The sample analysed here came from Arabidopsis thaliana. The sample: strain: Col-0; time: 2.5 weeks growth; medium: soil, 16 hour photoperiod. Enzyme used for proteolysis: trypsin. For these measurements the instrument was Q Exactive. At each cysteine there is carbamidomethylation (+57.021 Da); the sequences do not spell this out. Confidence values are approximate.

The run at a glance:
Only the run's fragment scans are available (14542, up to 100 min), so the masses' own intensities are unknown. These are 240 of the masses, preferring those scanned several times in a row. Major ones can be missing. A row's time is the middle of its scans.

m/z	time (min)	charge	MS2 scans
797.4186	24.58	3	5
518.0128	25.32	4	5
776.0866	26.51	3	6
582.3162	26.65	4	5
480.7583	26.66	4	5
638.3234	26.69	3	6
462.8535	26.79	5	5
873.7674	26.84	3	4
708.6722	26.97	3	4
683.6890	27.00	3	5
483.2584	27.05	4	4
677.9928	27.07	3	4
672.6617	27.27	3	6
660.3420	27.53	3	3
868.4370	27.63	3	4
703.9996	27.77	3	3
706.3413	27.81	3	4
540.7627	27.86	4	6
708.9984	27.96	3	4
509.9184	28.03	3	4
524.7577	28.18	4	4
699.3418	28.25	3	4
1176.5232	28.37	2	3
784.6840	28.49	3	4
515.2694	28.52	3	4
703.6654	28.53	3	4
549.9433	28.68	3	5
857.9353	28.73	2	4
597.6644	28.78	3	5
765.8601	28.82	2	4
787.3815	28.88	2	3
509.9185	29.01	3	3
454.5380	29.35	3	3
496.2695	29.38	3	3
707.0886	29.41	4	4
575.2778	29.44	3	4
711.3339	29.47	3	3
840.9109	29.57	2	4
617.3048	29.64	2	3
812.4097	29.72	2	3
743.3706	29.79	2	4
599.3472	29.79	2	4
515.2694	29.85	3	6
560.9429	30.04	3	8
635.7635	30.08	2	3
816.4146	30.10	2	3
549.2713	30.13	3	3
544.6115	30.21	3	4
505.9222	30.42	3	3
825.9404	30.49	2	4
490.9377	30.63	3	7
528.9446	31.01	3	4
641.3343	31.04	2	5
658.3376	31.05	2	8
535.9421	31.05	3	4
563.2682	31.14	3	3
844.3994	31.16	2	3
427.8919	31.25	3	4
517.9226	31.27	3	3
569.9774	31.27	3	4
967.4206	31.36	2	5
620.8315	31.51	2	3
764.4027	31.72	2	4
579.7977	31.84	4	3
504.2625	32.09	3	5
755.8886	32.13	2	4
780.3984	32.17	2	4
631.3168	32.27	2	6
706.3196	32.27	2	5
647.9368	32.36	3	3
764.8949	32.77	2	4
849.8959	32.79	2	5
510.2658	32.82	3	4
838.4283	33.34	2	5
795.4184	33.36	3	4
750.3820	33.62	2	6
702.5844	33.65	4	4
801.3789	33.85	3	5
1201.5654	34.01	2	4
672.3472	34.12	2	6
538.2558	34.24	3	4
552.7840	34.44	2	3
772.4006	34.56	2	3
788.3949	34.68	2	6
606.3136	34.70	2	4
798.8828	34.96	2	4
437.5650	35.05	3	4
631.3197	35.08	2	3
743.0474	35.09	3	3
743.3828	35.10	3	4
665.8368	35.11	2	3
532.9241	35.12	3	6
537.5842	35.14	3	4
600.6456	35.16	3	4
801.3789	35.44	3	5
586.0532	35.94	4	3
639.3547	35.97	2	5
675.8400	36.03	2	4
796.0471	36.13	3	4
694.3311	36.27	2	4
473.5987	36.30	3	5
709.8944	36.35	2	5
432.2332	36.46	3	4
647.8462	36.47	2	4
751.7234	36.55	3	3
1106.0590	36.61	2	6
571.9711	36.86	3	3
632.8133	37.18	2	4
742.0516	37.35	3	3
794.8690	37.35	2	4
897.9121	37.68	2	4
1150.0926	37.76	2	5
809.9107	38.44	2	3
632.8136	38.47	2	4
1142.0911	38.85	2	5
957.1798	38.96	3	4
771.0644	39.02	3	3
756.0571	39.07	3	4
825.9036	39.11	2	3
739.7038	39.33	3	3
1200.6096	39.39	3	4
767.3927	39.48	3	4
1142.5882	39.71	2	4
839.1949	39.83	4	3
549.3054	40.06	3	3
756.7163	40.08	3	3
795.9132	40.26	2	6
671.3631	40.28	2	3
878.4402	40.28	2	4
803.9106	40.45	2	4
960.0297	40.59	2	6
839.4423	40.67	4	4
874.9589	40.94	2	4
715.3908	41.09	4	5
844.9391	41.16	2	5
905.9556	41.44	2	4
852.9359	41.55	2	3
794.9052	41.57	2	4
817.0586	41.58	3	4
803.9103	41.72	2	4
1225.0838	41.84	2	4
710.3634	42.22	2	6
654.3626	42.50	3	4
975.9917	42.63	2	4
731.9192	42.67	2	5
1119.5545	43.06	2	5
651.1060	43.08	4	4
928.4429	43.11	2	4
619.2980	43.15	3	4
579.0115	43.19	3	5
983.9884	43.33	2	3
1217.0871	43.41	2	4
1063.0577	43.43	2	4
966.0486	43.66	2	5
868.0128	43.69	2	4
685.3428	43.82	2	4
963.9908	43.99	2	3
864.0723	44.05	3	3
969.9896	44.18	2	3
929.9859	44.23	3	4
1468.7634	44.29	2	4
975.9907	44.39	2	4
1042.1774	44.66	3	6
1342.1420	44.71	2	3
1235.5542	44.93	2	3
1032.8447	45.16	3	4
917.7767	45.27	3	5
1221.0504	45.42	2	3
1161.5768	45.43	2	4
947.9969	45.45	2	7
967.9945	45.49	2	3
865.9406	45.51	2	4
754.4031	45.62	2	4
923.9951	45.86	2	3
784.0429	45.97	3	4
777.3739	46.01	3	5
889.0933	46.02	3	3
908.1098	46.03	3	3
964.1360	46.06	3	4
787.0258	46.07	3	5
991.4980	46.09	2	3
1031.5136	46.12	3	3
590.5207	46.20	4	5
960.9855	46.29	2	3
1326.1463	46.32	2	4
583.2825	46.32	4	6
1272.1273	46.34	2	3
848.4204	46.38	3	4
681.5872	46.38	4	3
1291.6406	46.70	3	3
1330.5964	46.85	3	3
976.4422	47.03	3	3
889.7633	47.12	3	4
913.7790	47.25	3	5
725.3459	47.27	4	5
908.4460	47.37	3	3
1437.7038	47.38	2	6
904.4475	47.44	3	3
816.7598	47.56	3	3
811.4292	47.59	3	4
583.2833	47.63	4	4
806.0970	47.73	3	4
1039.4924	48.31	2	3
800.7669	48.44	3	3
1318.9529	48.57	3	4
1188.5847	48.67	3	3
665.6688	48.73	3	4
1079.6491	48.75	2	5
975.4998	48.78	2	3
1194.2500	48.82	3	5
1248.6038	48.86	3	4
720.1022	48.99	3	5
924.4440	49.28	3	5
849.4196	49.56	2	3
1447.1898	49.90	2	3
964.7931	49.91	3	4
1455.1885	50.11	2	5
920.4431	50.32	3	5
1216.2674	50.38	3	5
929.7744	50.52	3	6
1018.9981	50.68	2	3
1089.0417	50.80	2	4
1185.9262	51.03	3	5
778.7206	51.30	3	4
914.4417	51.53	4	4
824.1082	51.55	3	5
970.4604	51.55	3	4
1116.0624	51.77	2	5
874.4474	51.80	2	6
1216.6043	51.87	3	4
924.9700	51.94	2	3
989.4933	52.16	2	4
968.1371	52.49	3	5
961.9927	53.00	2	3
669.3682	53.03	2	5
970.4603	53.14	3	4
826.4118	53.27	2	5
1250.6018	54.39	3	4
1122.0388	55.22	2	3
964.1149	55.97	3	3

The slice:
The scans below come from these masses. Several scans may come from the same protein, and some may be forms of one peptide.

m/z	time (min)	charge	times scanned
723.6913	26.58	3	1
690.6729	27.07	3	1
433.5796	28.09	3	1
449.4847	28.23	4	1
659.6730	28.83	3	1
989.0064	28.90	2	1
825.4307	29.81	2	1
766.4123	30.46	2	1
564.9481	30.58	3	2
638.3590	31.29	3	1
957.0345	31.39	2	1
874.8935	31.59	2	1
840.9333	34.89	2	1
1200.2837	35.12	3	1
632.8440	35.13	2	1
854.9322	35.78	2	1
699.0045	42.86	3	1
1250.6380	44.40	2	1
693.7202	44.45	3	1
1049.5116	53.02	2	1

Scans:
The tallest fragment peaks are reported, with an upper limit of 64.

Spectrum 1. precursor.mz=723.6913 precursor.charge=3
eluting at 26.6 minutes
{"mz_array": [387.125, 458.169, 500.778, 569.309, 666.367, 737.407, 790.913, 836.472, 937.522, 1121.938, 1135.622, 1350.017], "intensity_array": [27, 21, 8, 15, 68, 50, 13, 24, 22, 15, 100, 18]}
Candidates: {"EM(+15.99)QAIETSQPTTVAPAVHSR": "90%"}
Ions assigned: y5 569.309; y6 666.367; y7 737.407; y8 836.472; y9 937.522; y11 1135.622; y15²⁺ 790.913; b4-H2O 458.169

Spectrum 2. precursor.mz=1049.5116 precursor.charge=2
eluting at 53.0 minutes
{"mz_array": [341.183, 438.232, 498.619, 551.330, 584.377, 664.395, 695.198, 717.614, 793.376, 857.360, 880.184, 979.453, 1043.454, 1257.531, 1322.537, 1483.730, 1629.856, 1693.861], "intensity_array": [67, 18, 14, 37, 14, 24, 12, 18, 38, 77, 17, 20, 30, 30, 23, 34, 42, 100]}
Candidates: {"(+42.01)-ANLPILLDYWPSM(+15.99)FGM(+15.99)R": "90%"}
Ions assigned: y7 857.360; y8 1043.454; b3 341.183; b4 438.232; b6 664.395; y10-CH4SO 1257.531

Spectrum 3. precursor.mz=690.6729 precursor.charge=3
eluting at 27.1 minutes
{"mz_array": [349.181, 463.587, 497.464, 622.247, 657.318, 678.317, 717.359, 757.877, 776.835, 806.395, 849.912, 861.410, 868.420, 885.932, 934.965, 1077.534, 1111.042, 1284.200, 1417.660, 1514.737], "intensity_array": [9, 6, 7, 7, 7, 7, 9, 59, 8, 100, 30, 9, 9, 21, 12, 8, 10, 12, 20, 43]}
Candidates: {"SNVASPPPKDGDGIESAVDSK": "90%"}
Ions assigned: y14 1417.660; y15 1514.737; y15²⁺ 757.877; y16²⁺ 806.395; y17²⁺ 849.912; y19²⁺ 934.965; b18²⁺ 861.410

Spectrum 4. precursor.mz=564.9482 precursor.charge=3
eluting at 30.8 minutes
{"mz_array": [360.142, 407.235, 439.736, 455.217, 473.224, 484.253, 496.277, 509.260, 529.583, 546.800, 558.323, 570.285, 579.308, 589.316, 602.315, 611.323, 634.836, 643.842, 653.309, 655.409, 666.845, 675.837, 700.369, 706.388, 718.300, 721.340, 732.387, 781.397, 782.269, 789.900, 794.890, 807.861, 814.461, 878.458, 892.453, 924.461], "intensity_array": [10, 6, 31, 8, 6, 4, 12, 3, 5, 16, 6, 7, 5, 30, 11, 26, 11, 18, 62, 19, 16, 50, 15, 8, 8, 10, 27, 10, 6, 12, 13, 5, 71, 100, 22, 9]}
Candidates: {"NDLEETLPKPYM(+15.99)AR": "99%"}
Ions assigned: y5 653.309; y6 781.397; y7 878.458; y7²⁺ 439.736; y8²⁺ 496.277; y9²⁺ 546.800; y10²⁺ 611.323; y11²⁺ 675.837; y12²⁺ 732.387; y13²⁺ 789.900; y5-CH4SO 589.316; y7-CH4SO 814.461; y10-H2O²⁺ 602.315; y11-CH4SO²⁺ 643.842; y11-H2O²⁺ 666.845; internal-EET 360.142; internal-LEET 473.224

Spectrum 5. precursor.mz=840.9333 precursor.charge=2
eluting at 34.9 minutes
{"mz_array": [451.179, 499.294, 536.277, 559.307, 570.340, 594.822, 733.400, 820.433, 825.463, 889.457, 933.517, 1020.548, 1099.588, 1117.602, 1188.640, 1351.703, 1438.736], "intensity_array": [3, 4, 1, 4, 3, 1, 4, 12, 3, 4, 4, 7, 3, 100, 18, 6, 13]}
Candidates: {"IESYAPSLSYAPVGAR": "99%"}
Ions assigned: y6 570.340; y7 733.400; y8 820.433; y9 933.517; y10 1020.548; y11 1117.602; y11²⁺ 559.307; y12 1188.640; y12²⁺ 594.822; y13 1351.703; y14 1438.736; y11-H2O 1099.588

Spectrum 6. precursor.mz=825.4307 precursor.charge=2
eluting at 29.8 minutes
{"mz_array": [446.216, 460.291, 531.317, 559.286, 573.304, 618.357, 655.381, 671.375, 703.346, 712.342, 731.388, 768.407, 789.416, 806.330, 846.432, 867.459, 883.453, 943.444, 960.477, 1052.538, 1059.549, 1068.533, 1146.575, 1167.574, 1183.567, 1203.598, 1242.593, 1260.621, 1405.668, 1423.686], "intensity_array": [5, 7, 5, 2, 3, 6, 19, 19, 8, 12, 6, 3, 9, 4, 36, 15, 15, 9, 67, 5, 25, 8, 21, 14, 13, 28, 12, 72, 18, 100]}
Candidates: {"IIYGGSVNGGNSAELAK": "99%"}
Ions assigned: y5 531.317; y6 618.357; y8 789.416; y9 846.432; y10 960.477; y11 1059.549; y12 1146.575; y13 1203.598; y14 1260.621; y15 1423.686; y15²⁺ 712.342; y10-NH3 943.444; y14-H2O 1242.593; y15-H2O 1405.668; y15-H2O²⁺ 703.346; b6-H2O 573.304

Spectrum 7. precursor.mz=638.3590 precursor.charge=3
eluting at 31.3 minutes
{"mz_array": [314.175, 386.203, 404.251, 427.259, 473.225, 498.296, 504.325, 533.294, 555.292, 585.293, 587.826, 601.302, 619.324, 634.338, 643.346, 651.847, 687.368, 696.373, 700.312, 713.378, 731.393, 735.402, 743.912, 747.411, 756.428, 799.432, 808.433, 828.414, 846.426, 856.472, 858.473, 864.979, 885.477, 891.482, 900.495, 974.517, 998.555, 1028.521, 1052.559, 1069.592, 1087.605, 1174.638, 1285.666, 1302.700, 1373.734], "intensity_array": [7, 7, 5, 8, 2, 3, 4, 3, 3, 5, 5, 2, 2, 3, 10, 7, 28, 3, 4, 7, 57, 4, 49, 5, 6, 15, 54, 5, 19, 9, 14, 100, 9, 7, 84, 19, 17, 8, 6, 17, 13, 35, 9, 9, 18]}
Candidates: {"IALELAQSLKDPTEEKK": "99%"}
Ions assigned: y3 404.251; y4 533.294; y5 634.338; y6 731.393; y7 846.426; y8 974.517; y9 1087.605; y10 1174.638; y10²⁺ 587.826; y11 1302.700; y11²⁺ 651.847; y12 1373.734; y12²⁺ 687.368; y13²⁺ 743.912; y14²⁺ 808.433; y15²⁺ 864.979; y16²⁺ 900.495; b4 427.259; y6-H2O 713.378; y7-H2O 828.414; y9-H2O 1069.592; y11-NH3 1285.666; y11-NH3²⁺ 643.346; y13-NH3²⁺ 735.402; y14-H2O²⁺ 799.432; y15-NH3²⁺ 856.472; y16-H2O²⁺ 891.482; internal-PTEEK 585.293

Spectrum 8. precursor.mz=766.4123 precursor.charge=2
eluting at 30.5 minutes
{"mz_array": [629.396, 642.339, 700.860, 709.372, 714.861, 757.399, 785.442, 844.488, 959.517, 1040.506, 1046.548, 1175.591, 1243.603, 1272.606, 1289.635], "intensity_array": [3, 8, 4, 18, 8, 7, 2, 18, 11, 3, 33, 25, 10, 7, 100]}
Candidates: {"LKNESDSQLLDIR via the M+1 peak": "99%"}
Ions assigned: y5 629.396; y7 844.488; y8 959.517; y9 1046.548; y10 1175.591; y11 1289.635; y12²⁺ 709.372; y11-NH3 1272.606; y12-NH3²⁺ 700.860; parent-NH3²⁺ 757.399

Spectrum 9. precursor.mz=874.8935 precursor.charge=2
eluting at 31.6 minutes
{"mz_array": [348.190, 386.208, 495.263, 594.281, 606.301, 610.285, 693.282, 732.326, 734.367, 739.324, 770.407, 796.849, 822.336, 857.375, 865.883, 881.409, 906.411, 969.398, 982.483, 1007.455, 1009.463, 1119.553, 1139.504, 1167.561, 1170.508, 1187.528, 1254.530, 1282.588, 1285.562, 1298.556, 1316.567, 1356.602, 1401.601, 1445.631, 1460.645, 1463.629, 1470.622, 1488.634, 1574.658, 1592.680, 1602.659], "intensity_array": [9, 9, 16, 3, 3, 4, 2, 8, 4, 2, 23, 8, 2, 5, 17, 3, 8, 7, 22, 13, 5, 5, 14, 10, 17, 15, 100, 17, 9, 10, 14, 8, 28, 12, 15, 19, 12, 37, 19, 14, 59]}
Candidates: {"GVEFEYREEDFSNK": "99%"}
Ions assigned: y3 348.190; y4 495.263; y5 610.285; y6 739.324; y9 1187.528; y9²⁺ 594.281; y10 1316.567; y11 1463.629; y11²⁺ 732.326; y12 1592.680; y12²⁺ 796.849; b7 881.409; b9 1139.504; b10 1254.530; b11 1401.601; b12 1488.634; b13 1602.659; y8-NH3 1007.455; y9-NH3 1170.508; y10-H2O 1298.556; y11-H2O 1445.631; y12-H2O 1574.658; b12-H2O 1470.622; a12 1460.645; parent-H2O²⁺ 865.883

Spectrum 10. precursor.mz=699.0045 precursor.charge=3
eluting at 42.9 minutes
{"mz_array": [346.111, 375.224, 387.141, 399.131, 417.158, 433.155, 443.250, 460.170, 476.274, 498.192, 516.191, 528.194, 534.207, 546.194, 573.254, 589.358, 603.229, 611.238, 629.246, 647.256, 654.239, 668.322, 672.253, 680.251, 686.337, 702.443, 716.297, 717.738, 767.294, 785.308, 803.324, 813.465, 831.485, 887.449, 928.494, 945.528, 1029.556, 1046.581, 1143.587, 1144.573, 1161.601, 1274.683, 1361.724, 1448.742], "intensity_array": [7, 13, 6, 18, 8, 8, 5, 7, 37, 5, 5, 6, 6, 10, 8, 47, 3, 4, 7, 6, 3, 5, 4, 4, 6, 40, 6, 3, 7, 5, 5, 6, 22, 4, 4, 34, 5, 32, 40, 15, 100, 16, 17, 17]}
Candidates: {"(+42.01)-ASSEETSSIDTNELITDLK": "55%"}
Ions assigned: y3 375.224; y4 476.274; y5 589.358; y6 702.443; y7 831.485; y8 945.528; y9 1046.581; y10 1161.601; y11 1274.683; y12 1361.724; y13 1448.742; b4 417.158; b6 647.256; y7-H2O 813.465; y8-NH3 928.494; y9-NH3 1029.556; y10-H2O 1143.587; y10-NH3 1144.573; b5-H2O 528.194; b6-H2O 629.246; internal-SSEE 433.155; internal-LITD 443.250; internal-DTNE 460.170

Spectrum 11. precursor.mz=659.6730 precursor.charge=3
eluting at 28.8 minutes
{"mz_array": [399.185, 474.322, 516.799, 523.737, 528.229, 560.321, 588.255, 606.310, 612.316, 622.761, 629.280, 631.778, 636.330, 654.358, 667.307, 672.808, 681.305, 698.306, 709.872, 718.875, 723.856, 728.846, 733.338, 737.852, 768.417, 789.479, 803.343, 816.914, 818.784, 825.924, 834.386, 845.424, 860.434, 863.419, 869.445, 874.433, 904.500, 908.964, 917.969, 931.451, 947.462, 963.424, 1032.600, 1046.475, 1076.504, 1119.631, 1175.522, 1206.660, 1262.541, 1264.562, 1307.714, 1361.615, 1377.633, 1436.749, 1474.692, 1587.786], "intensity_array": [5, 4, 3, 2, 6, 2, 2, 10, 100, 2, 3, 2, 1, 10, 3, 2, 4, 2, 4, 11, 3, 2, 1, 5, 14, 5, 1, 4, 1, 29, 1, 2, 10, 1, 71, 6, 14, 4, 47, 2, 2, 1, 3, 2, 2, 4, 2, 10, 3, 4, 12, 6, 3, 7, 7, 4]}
Candidates: {"AAPSDVETSSKDESVLITK": "99%"}
Ions assigned: y4 474.322; y7 789.479; y8 904.500; y9 1032.600; y9²⁺ 516.799; y10 1119.631; y10²⁺ 560.321; y11 1206.660; y12 1307.714; y12²⁺ 654.358; y13 1436.749; y13²⁺ 718.875; y14²⁺ 768.417; y15²⁺ 825.924; y16²⁺ 869.445; y17²⁺ 917.969; y17³⁺ 612.316; y13-H2O²⁺ 709.872; y15-H2O²⁺ 816.914; y16-H2O²⁺ 860.434; y17-H2O²⁺ 908.964; internal-PSDV 399.185; internal-PSDVE 528.229; internal-PSDVET 629.280

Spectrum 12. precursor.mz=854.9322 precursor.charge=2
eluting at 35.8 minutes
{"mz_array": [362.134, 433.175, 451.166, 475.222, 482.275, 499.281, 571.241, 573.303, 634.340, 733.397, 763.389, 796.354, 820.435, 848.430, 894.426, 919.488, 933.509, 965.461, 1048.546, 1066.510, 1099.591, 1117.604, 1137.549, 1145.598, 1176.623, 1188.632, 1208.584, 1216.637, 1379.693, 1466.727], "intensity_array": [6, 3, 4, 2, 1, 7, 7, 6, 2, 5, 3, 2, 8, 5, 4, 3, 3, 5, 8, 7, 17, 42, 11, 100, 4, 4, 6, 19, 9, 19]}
Compared with scan 5, the neutral mass is about 28.00 Da heavier. Shared peaks include scan 5's y7, y8 and y9. Moved by the same mass, divided by the ion's charge: that scan's y10 to 1048.546, y11 to 1145.598, y11²⁺ to 573.303, y12 to 1216.637, y13 to 1379.693.
Candidates: {"IESYAPS(+27.99)LSYAPVGAR": "80%", "IESYAPSLS(+27.99)YAPVGAR": "10%"}
The fragments leave the site open.
Ions assigned (top candidate): y7 733.397; y8 820.435; y9 933.509; y10 1048.546; y11 1145.598; y11²⁺ 573.303; y12 1216.637; y13 1379.693; y14 1466.727; y5-NH3 482.275; b4-H2O 475.222

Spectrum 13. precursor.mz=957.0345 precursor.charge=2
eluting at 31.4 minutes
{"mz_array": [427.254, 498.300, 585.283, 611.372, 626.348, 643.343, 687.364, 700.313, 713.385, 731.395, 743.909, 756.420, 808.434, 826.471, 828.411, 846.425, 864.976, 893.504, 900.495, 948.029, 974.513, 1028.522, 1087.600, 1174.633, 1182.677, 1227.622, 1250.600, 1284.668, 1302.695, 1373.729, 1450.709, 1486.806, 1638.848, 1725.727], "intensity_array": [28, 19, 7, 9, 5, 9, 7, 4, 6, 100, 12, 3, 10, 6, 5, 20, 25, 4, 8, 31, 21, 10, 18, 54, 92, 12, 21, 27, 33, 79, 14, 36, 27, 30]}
Same neutral mass as scan 7, at another charge and at about the same time. The peaks in common include scan 7's y10, y11, y12, y12²⁺, y13²⁺, y14²⁺, y15²⁺ and y16²⁺.
Candidates: {"IALELAQSLKDPTEEKK": "99%"}
Ions assigned: y6 731.395; y7 846.425; y8 974.513; y9 1087.600; y10 1174.633; y11 1302.695; y12 1373.729; y12²⁺ 687.364; y13 1486.806; y13²⁺ 743.909; y14²⁺ 808.434; y15²⁺ 864.976; y16²⁺ 900.495; b4 427.254; b6 611.372; b8 826.471; b11 1182.677; b15 1638.848; y6-H2O 713.385; y7-H2O 828.411; y11-H2O 1284.668; y11-NH3²⁺ 643.343; parent-H2O²⁺ 948.029

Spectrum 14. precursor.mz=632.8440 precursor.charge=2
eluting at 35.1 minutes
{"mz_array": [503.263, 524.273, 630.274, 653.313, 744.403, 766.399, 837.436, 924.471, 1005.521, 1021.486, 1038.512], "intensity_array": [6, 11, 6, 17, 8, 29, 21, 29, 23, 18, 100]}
Candidates: {"LINSAIEDYVK": "99%"}
Ions assigned: y4 524.273; y5 653.313; y6 766.399; y7 837.436; y8 924.471; y9 1038.512; y9-NH3 1021.486

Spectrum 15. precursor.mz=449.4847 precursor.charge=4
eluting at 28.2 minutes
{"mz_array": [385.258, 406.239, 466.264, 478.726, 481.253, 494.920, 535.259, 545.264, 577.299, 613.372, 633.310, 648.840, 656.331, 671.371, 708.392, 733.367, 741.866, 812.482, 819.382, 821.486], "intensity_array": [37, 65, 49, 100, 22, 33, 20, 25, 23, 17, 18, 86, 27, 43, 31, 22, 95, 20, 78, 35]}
Candidates: {"QLAGENSHHIIEATFK": "90%"}
Ions assigned: y4 466.264; y6 708.392; y7 821.486; y11²⁺ 648.840; y13²⁺ 741.866; y13³⁺ 494.920; y5-H2O 577.299; y13-NH3²⁺ 733.367; b8-H2O 819.382; b9-H2O²⁺ 478.726; b10-H2O²⁺ 535.259; b12-H2O²⁺ 656.331

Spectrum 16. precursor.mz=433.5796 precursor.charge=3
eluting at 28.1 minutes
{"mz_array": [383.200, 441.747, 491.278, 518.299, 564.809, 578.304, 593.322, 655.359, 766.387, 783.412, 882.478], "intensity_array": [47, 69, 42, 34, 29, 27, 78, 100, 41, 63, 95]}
Candidates: unassigned

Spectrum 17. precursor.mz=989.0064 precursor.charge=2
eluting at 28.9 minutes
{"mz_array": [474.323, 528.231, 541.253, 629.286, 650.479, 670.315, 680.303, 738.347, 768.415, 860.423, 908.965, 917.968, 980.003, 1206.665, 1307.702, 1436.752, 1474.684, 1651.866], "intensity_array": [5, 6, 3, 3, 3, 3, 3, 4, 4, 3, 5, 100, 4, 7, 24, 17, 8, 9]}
Same neutral mass as scan 11, at another charge and at about the same time. Recurring here: that scan's y4, y11, y12, y13, y14²⁺ and y17²⁺.
Candidates: {"AAPSDVETSSKDESVLITK": "90%"}
Ions assigned: y4 474.323; y11 1206.665; y12 1307.702; y13 1436.752; y14²⁺ 768.415; y17²⁺ 917.968; b6 541.253; b7 670.315; y16-H2O²⁺ 860.423; y17-H2O²⁺ 908.965; parent-H2O²⁺ 980.003; internal-PSDVE 528.231

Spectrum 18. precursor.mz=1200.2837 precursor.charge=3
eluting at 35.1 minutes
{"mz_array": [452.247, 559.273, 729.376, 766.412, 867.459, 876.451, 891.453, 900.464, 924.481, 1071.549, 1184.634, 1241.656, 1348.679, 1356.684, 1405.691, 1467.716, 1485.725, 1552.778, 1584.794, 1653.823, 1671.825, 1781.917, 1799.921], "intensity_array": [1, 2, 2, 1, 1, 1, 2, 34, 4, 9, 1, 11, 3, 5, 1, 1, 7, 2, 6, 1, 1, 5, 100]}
Candidates: {"SENASSSDAVVISQEITEKKPVEIREVESNAPR": "35%", "MNSENALYLGVFVTFLVSGALHEFLFFYITR": "10%"}
More than one sequence is compatible with the scan.
Ions assigned (top candidate): b26-NH3²⁺ 1405.691; parent²⁺ 1799.921

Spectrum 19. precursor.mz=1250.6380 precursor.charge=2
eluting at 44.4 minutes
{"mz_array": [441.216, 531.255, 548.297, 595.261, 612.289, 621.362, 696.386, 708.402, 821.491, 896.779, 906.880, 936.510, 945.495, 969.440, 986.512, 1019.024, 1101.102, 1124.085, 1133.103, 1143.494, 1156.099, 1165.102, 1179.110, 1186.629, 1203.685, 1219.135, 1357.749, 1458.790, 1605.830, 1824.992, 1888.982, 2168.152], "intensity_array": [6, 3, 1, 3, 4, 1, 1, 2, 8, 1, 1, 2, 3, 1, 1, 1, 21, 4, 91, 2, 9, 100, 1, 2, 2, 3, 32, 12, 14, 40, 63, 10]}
Candidates: {"GNPPVM(+15.99)PSVM(+15.99)TPGGPLDLSSVLFR": "90%"}
Ions assigned: y5 621.362; y6 708.402; y7 821.491; y8 936.510; y11 1203.685; y13 1357.749; y14 1458.790; y15 1605.830; y18 1888.982; y22²⁺ 1165.102; b6 612.289; y11-NH3 1186.629; y18-CH4SO 1824.992; y21-CH4SO 2168.152; y22-CH4SO²⁺ 1133.103; y22-H2O²⁺ 1156.099; b6-NH3 595.261; internal-PPVM(+15.99) 441.216

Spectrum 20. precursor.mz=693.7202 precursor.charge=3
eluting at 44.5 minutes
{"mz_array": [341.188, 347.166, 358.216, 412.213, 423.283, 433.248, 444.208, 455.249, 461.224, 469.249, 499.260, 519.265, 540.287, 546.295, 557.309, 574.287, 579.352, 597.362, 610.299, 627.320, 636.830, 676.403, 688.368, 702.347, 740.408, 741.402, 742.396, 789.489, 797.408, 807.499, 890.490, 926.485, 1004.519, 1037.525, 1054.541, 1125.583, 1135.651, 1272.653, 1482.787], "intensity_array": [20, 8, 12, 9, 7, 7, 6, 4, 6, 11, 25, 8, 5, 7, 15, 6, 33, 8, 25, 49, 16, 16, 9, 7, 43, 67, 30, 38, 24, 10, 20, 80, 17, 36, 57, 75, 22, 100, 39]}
Candidates: {"QILIEPIFAQWIQSAHGK": "99%"}
Ions assigned: y5 499.260; y6 627.320; y7 740.408; y8 926.485; y9 1054.541; y10 1125.583; y11 1272.653; y11²⁺ 636.830; y13 1482.787; b5 597.362; b7 807.499; y6-NH3 610.299; y9-NH3 1037.525; y9-NH3²⁺ 519.265; y14-H2O²⁺ 797.408; b5-H2O 579.352; b6-H2O 676.403; b7-H2O 789.489; b10-H2O 1135.651; internal-PIFAQ 557.309

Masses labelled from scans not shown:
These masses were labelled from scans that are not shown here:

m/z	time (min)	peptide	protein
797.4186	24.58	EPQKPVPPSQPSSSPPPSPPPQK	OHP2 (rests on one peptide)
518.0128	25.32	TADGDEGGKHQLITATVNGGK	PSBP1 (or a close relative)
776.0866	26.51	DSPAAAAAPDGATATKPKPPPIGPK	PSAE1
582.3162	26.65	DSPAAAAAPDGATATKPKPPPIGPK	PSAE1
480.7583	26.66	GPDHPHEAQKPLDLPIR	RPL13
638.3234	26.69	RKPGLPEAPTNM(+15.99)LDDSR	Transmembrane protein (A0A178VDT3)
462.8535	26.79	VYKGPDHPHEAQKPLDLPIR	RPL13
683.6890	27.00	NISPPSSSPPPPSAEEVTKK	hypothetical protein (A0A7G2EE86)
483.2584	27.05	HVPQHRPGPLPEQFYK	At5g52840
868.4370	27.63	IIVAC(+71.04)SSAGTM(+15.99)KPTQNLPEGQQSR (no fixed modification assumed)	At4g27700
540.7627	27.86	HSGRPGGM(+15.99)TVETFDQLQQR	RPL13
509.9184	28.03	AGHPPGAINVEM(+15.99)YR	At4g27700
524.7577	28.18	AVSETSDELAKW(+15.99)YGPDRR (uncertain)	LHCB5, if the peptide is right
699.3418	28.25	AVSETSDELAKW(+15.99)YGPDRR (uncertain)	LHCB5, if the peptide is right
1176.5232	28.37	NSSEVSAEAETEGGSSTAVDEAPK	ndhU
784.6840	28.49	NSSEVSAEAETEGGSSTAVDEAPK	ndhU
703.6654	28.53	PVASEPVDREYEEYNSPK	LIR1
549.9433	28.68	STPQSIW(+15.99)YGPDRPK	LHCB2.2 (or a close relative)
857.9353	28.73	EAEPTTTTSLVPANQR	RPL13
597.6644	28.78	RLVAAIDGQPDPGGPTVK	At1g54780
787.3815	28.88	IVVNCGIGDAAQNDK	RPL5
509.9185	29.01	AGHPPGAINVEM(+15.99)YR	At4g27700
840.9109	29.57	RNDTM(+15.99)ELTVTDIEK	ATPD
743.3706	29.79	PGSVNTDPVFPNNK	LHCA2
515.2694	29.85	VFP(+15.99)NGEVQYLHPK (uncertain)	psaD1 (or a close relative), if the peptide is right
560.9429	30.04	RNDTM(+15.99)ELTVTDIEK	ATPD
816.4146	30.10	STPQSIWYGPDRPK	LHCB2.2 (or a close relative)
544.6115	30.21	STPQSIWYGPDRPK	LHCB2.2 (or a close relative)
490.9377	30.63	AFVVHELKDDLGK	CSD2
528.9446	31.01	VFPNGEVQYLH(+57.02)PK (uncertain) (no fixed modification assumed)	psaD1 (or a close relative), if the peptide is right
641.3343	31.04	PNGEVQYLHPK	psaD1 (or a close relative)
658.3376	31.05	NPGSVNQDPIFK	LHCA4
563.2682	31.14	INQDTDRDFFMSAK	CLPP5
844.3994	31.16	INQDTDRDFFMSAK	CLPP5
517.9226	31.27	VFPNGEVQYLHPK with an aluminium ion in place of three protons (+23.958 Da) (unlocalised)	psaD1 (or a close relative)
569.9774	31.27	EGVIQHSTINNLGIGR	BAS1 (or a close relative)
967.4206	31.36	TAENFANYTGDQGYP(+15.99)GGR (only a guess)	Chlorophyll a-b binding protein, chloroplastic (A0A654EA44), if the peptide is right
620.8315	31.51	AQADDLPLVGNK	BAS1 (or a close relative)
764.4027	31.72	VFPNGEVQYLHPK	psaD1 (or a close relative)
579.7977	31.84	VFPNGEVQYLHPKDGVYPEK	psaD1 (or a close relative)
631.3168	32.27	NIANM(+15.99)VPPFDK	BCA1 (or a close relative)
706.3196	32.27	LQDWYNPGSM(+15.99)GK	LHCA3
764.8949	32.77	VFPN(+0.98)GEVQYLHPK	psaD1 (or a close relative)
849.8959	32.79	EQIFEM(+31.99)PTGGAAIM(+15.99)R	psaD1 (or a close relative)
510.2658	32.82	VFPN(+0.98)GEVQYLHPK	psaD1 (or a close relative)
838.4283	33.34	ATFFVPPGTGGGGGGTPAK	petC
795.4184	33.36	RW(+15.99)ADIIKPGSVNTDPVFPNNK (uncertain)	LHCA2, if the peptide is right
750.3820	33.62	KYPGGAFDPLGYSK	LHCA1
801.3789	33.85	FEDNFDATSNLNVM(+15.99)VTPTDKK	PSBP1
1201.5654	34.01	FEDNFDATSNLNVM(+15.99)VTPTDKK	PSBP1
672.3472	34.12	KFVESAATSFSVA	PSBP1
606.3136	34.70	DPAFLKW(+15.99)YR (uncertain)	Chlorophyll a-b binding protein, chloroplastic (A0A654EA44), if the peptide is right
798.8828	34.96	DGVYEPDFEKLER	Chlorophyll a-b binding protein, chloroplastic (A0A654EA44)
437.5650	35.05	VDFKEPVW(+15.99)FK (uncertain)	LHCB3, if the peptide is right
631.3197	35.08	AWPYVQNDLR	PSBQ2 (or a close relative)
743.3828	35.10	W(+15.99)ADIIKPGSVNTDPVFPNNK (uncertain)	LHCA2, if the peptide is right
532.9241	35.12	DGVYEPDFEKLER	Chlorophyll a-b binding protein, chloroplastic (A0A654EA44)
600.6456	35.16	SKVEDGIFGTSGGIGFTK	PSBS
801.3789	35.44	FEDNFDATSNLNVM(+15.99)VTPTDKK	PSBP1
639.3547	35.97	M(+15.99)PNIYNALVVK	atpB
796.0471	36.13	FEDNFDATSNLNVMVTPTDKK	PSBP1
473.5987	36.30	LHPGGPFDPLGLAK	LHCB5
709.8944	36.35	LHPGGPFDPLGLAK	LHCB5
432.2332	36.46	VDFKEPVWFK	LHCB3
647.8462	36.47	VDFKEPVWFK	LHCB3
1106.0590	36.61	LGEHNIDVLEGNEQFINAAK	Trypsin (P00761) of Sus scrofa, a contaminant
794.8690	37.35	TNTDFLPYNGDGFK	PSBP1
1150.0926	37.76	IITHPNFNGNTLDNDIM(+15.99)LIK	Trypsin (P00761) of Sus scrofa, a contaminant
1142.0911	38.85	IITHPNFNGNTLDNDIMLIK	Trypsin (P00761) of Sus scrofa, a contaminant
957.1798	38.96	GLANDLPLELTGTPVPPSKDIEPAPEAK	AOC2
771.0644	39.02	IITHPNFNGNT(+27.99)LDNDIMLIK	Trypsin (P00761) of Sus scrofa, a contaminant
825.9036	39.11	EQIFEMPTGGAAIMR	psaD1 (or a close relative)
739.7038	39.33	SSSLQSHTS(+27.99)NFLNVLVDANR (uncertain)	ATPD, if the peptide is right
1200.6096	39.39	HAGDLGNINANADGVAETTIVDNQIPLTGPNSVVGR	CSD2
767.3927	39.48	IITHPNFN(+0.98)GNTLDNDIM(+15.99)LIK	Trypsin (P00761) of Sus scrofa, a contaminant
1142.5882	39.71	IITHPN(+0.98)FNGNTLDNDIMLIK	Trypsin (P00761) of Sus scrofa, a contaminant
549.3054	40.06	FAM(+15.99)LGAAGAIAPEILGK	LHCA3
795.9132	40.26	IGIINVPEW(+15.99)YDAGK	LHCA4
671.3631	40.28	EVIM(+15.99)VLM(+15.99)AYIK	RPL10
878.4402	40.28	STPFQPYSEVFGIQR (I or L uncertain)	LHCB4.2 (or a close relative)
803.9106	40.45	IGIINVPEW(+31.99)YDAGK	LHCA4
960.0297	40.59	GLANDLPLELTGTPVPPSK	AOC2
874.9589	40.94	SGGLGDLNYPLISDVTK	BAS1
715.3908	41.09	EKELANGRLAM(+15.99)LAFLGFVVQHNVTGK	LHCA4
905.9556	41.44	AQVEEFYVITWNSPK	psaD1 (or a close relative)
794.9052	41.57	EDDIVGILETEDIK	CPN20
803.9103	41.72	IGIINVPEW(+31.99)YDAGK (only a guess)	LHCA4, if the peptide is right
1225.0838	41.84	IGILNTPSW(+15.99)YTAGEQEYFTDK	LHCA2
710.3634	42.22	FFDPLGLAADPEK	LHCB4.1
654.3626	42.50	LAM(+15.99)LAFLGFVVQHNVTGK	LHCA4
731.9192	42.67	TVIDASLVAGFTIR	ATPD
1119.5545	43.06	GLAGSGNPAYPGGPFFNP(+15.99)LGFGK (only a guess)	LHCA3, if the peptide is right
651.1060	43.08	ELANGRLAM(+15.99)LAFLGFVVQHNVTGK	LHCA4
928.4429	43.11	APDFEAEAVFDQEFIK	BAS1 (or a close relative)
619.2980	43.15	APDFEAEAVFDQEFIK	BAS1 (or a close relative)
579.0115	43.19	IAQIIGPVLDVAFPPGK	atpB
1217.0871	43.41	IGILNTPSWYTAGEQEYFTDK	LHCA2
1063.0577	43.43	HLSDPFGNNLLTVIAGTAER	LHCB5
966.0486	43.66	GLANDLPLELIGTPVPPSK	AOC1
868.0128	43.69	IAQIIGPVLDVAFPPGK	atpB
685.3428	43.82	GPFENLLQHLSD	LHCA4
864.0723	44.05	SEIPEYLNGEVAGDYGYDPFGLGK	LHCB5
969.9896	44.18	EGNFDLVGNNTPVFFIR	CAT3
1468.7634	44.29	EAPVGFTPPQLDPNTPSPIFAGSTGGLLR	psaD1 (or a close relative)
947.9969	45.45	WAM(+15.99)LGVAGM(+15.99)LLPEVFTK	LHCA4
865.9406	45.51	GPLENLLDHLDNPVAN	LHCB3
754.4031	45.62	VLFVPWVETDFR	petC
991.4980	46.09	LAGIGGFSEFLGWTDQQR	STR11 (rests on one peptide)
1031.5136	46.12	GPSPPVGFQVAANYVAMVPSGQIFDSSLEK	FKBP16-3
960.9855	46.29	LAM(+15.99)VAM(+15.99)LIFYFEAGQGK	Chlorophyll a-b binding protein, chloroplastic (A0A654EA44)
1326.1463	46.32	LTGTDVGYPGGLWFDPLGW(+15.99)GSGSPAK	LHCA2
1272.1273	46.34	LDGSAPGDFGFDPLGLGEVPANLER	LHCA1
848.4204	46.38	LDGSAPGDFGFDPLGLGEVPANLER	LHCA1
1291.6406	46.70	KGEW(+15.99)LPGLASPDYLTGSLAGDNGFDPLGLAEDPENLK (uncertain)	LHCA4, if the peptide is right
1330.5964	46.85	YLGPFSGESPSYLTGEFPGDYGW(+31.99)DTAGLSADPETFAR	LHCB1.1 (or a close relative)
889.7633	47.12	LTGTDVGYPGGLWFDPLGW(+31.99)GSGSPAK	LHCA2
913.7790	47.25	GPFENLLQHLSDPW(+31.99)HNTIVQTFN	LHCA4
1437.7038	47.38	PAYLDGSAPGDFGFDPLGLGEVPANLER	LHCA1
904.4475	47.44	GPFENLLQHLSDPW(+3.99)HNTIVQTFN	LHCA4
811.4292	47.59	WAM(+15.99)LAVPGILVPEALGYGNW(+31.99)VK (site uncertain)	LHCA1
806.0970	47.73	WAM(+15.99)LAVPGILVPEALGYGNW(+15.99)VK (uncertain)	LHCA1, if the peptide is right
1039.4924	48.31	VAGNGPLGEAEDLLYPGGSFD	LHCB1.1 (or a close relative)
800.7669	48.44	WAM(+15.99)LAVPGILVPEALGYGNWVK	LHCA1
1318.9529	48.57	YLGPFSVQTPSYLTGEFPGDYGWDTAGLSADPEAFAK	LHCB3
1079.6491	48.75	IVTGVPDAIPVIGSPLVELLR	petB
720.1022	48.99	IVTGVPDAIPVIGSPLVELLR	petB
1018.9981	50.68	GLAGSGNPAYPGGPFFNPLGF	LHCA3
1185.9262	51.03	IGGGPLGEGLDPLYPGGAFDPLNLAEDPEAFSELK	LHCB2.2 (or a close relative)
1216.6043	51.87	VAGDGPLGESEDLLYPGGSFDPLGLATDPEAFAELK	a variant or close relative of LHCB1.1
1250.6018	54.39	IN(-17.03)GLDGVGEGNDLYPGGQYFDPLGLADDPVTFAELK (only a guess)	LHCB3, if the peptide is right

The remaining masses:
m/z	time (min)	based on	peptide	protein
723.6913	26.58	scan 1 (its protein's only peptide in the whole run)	EM(+15.99)QAIETSQPTTVAPAVHSR	hypothetical protein (A0A384LIF9) (rests on one peptide)
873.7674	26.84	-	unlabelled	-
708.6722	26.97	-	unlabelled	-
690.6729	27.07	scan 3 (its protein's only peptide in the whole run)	SNVASPPPKDGDGIESAVDSK	WPP1 (rests on one peptide)
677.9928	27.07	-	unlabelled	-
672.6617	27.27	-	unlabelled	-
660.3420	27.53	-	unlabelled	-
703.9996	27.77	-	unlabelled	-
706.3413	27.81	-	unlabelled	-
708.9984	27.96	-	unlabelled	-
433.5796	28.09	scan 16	unlabelled	-
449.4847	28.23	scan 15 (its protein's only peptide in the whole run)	QLAGENSHHIIEATFK	HISN5A (rests on one peptide)
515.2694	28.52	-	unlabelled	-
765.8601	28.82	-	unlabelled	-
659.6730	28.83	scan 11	AAPSDVETSSKDESVLITK	peptidylprolyl isomerase (A0A654EXL8)
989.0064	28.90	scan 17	AAPSDVETSSKDESVLITK	peptidylprolyl isomerase (A0A654EXL8)
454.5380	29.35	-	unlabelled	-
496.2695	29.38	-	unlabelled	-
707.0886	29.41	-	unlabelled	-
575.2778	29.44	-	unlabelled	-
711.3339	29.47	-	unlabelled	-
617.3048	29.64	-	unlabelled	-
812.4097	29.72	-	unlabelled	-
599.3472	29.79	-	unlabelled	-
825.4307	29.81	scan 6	IIYGGSVNGGNSAELAK	TIM
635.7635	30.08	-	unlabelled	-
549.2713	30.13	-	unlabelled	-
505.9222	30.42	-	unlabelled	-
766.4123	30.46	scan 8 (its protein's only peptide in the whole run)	LKNESDSQLLDIR via the M+1 peak	STR4A (rests on one peptide)
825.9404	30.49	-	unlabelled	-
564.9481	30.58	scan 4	NDLEETLPKPYM(+15.99)AR	PXG3
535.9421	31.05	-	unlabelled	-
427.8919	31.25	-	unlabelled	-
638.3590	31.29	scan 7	IALELAQSLKDPTEEKK	FLU
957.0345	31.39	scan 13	IALELAQSLKDPTEEKK	FLU
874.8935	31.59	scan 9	GVEFEYREEDFSNK	GSTU20
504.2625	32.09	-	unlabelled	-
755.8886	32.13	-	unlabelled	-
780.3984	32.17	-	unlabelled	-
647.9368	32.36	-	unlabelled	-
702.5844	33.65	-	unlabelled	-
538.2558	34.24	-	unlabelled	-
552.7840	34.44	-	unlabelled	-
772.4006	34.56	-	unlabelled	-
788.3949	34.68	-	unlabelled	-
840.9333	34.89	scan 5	IESYAPSLSYAPVGAR	FLU
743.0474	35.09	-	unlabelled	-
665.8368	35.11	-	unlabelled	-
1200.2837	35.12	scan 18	SENASSSDAVVISQEITEKKPVEIREVESNAPR (only a guess)	-
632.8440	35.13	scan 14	LINSAIEDYVK	peptidylprolyl isomerase (A0A654EXL8)
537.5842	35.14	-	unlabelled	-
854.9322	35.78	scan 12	IESYAPS(+27.99)LSYAPVGAR (site uncertain)	FLU
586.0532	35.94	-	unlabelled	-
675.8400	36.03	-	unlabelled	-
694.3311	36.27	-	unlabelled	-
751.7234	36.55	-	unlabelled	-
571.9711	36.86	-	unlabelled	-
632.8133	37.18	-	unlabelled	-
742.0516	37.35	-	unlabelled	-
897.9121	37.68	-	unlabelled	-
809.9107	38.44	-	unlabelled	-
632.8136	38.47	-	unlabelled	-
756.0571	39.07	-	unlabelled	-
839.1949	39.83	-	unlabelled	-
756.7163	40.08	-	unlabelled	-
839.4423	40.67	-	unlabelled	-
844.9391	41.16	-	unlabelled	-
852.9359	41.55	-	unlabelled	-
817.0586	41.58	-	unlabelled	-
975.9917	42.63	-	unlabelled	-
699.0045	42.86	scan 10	(+42.01)-ASSEETSSIDTNELITDLK (uncertain)	CURT1A, if the peptide is right
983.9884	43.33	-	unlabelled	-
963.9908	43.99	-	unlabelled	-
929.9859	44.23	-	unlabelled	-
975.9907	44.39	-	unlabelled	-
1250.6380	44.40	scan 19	GNPPVM(+15.99)PSVM(+15.99)TPGGPLDLSSVLFR	CLPP6
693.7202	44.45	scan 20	QILIEPIFAQWIQSAHGK	psaB
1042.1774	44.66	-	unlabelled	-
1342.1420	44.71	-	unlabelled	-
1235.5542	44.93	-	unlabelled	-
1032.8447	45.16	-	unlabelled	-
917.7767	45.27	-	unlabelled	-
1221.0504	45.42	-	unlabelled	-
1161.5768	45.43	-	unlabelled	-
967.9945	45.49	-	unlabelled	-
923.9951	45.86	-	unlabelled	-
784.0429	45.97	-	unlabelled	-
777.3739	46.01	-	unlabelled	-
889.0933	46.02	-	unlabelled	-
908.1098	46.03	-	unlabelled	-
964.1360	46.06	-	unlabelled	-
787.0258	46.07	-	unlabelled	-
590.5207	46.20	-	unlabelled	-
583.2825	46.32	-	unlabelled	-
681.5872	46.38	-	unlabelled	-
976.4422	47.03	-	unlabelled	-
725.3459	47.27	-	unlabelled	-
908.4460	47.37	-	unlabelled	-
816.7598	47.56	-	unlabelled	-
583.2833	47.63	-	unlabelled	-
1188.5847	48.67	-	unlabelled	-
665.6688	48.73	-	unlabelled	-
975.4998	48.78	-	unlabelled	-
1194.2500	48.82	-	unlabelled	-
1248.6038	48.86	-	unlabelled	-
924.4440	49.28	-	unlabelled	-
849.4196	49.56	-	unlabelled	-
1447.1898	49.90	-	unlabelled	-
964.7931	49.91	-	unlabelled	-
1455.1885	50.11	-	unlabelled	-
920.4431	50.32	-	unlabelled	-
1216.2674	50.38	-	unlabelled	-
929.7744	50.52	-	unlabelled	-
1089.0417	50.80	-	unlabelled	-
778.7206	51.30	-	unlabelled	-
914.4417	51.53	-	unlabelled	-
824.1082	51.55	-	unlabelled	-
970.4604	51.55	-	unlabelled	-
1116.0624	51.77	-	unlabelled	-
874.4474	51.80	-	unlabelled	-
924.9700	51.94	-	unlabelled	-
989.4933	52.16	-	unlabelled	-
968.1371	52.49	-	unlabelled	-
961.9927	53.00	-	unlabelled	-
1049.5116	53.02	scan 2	(+42.01)-ANLPILLDYWPSM(+15.99)FGM(+15.99)R	GSTU20
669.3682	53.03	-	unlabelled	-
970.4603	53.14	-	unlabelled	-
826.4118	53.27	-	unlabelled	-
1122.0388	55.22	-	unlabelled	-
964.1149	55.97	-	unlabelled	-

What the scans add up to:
- Scans 2 and 9: 2 peptides of Glutathione S-transferase U20 (GSTU20, Q8L7C9). These scans cover residues 2-18 and 27-40 of its 217 residues.
- Scans 5, 7, 12 and 13: 2 peptides of Protein FLUORESCENT IN BLUE LIGHT, chloroplastic (FLU, Q940U6). These scans cover residues 173-188 and 228-244 of its 316 residues.
- Scans 11, 14 and 17: 2 peptides of peptidylprolyl isomerase (AN1_LOCUS9475, A0A654EXL8). These scans cover residues 64-82 and 156-166 of its 207 residues.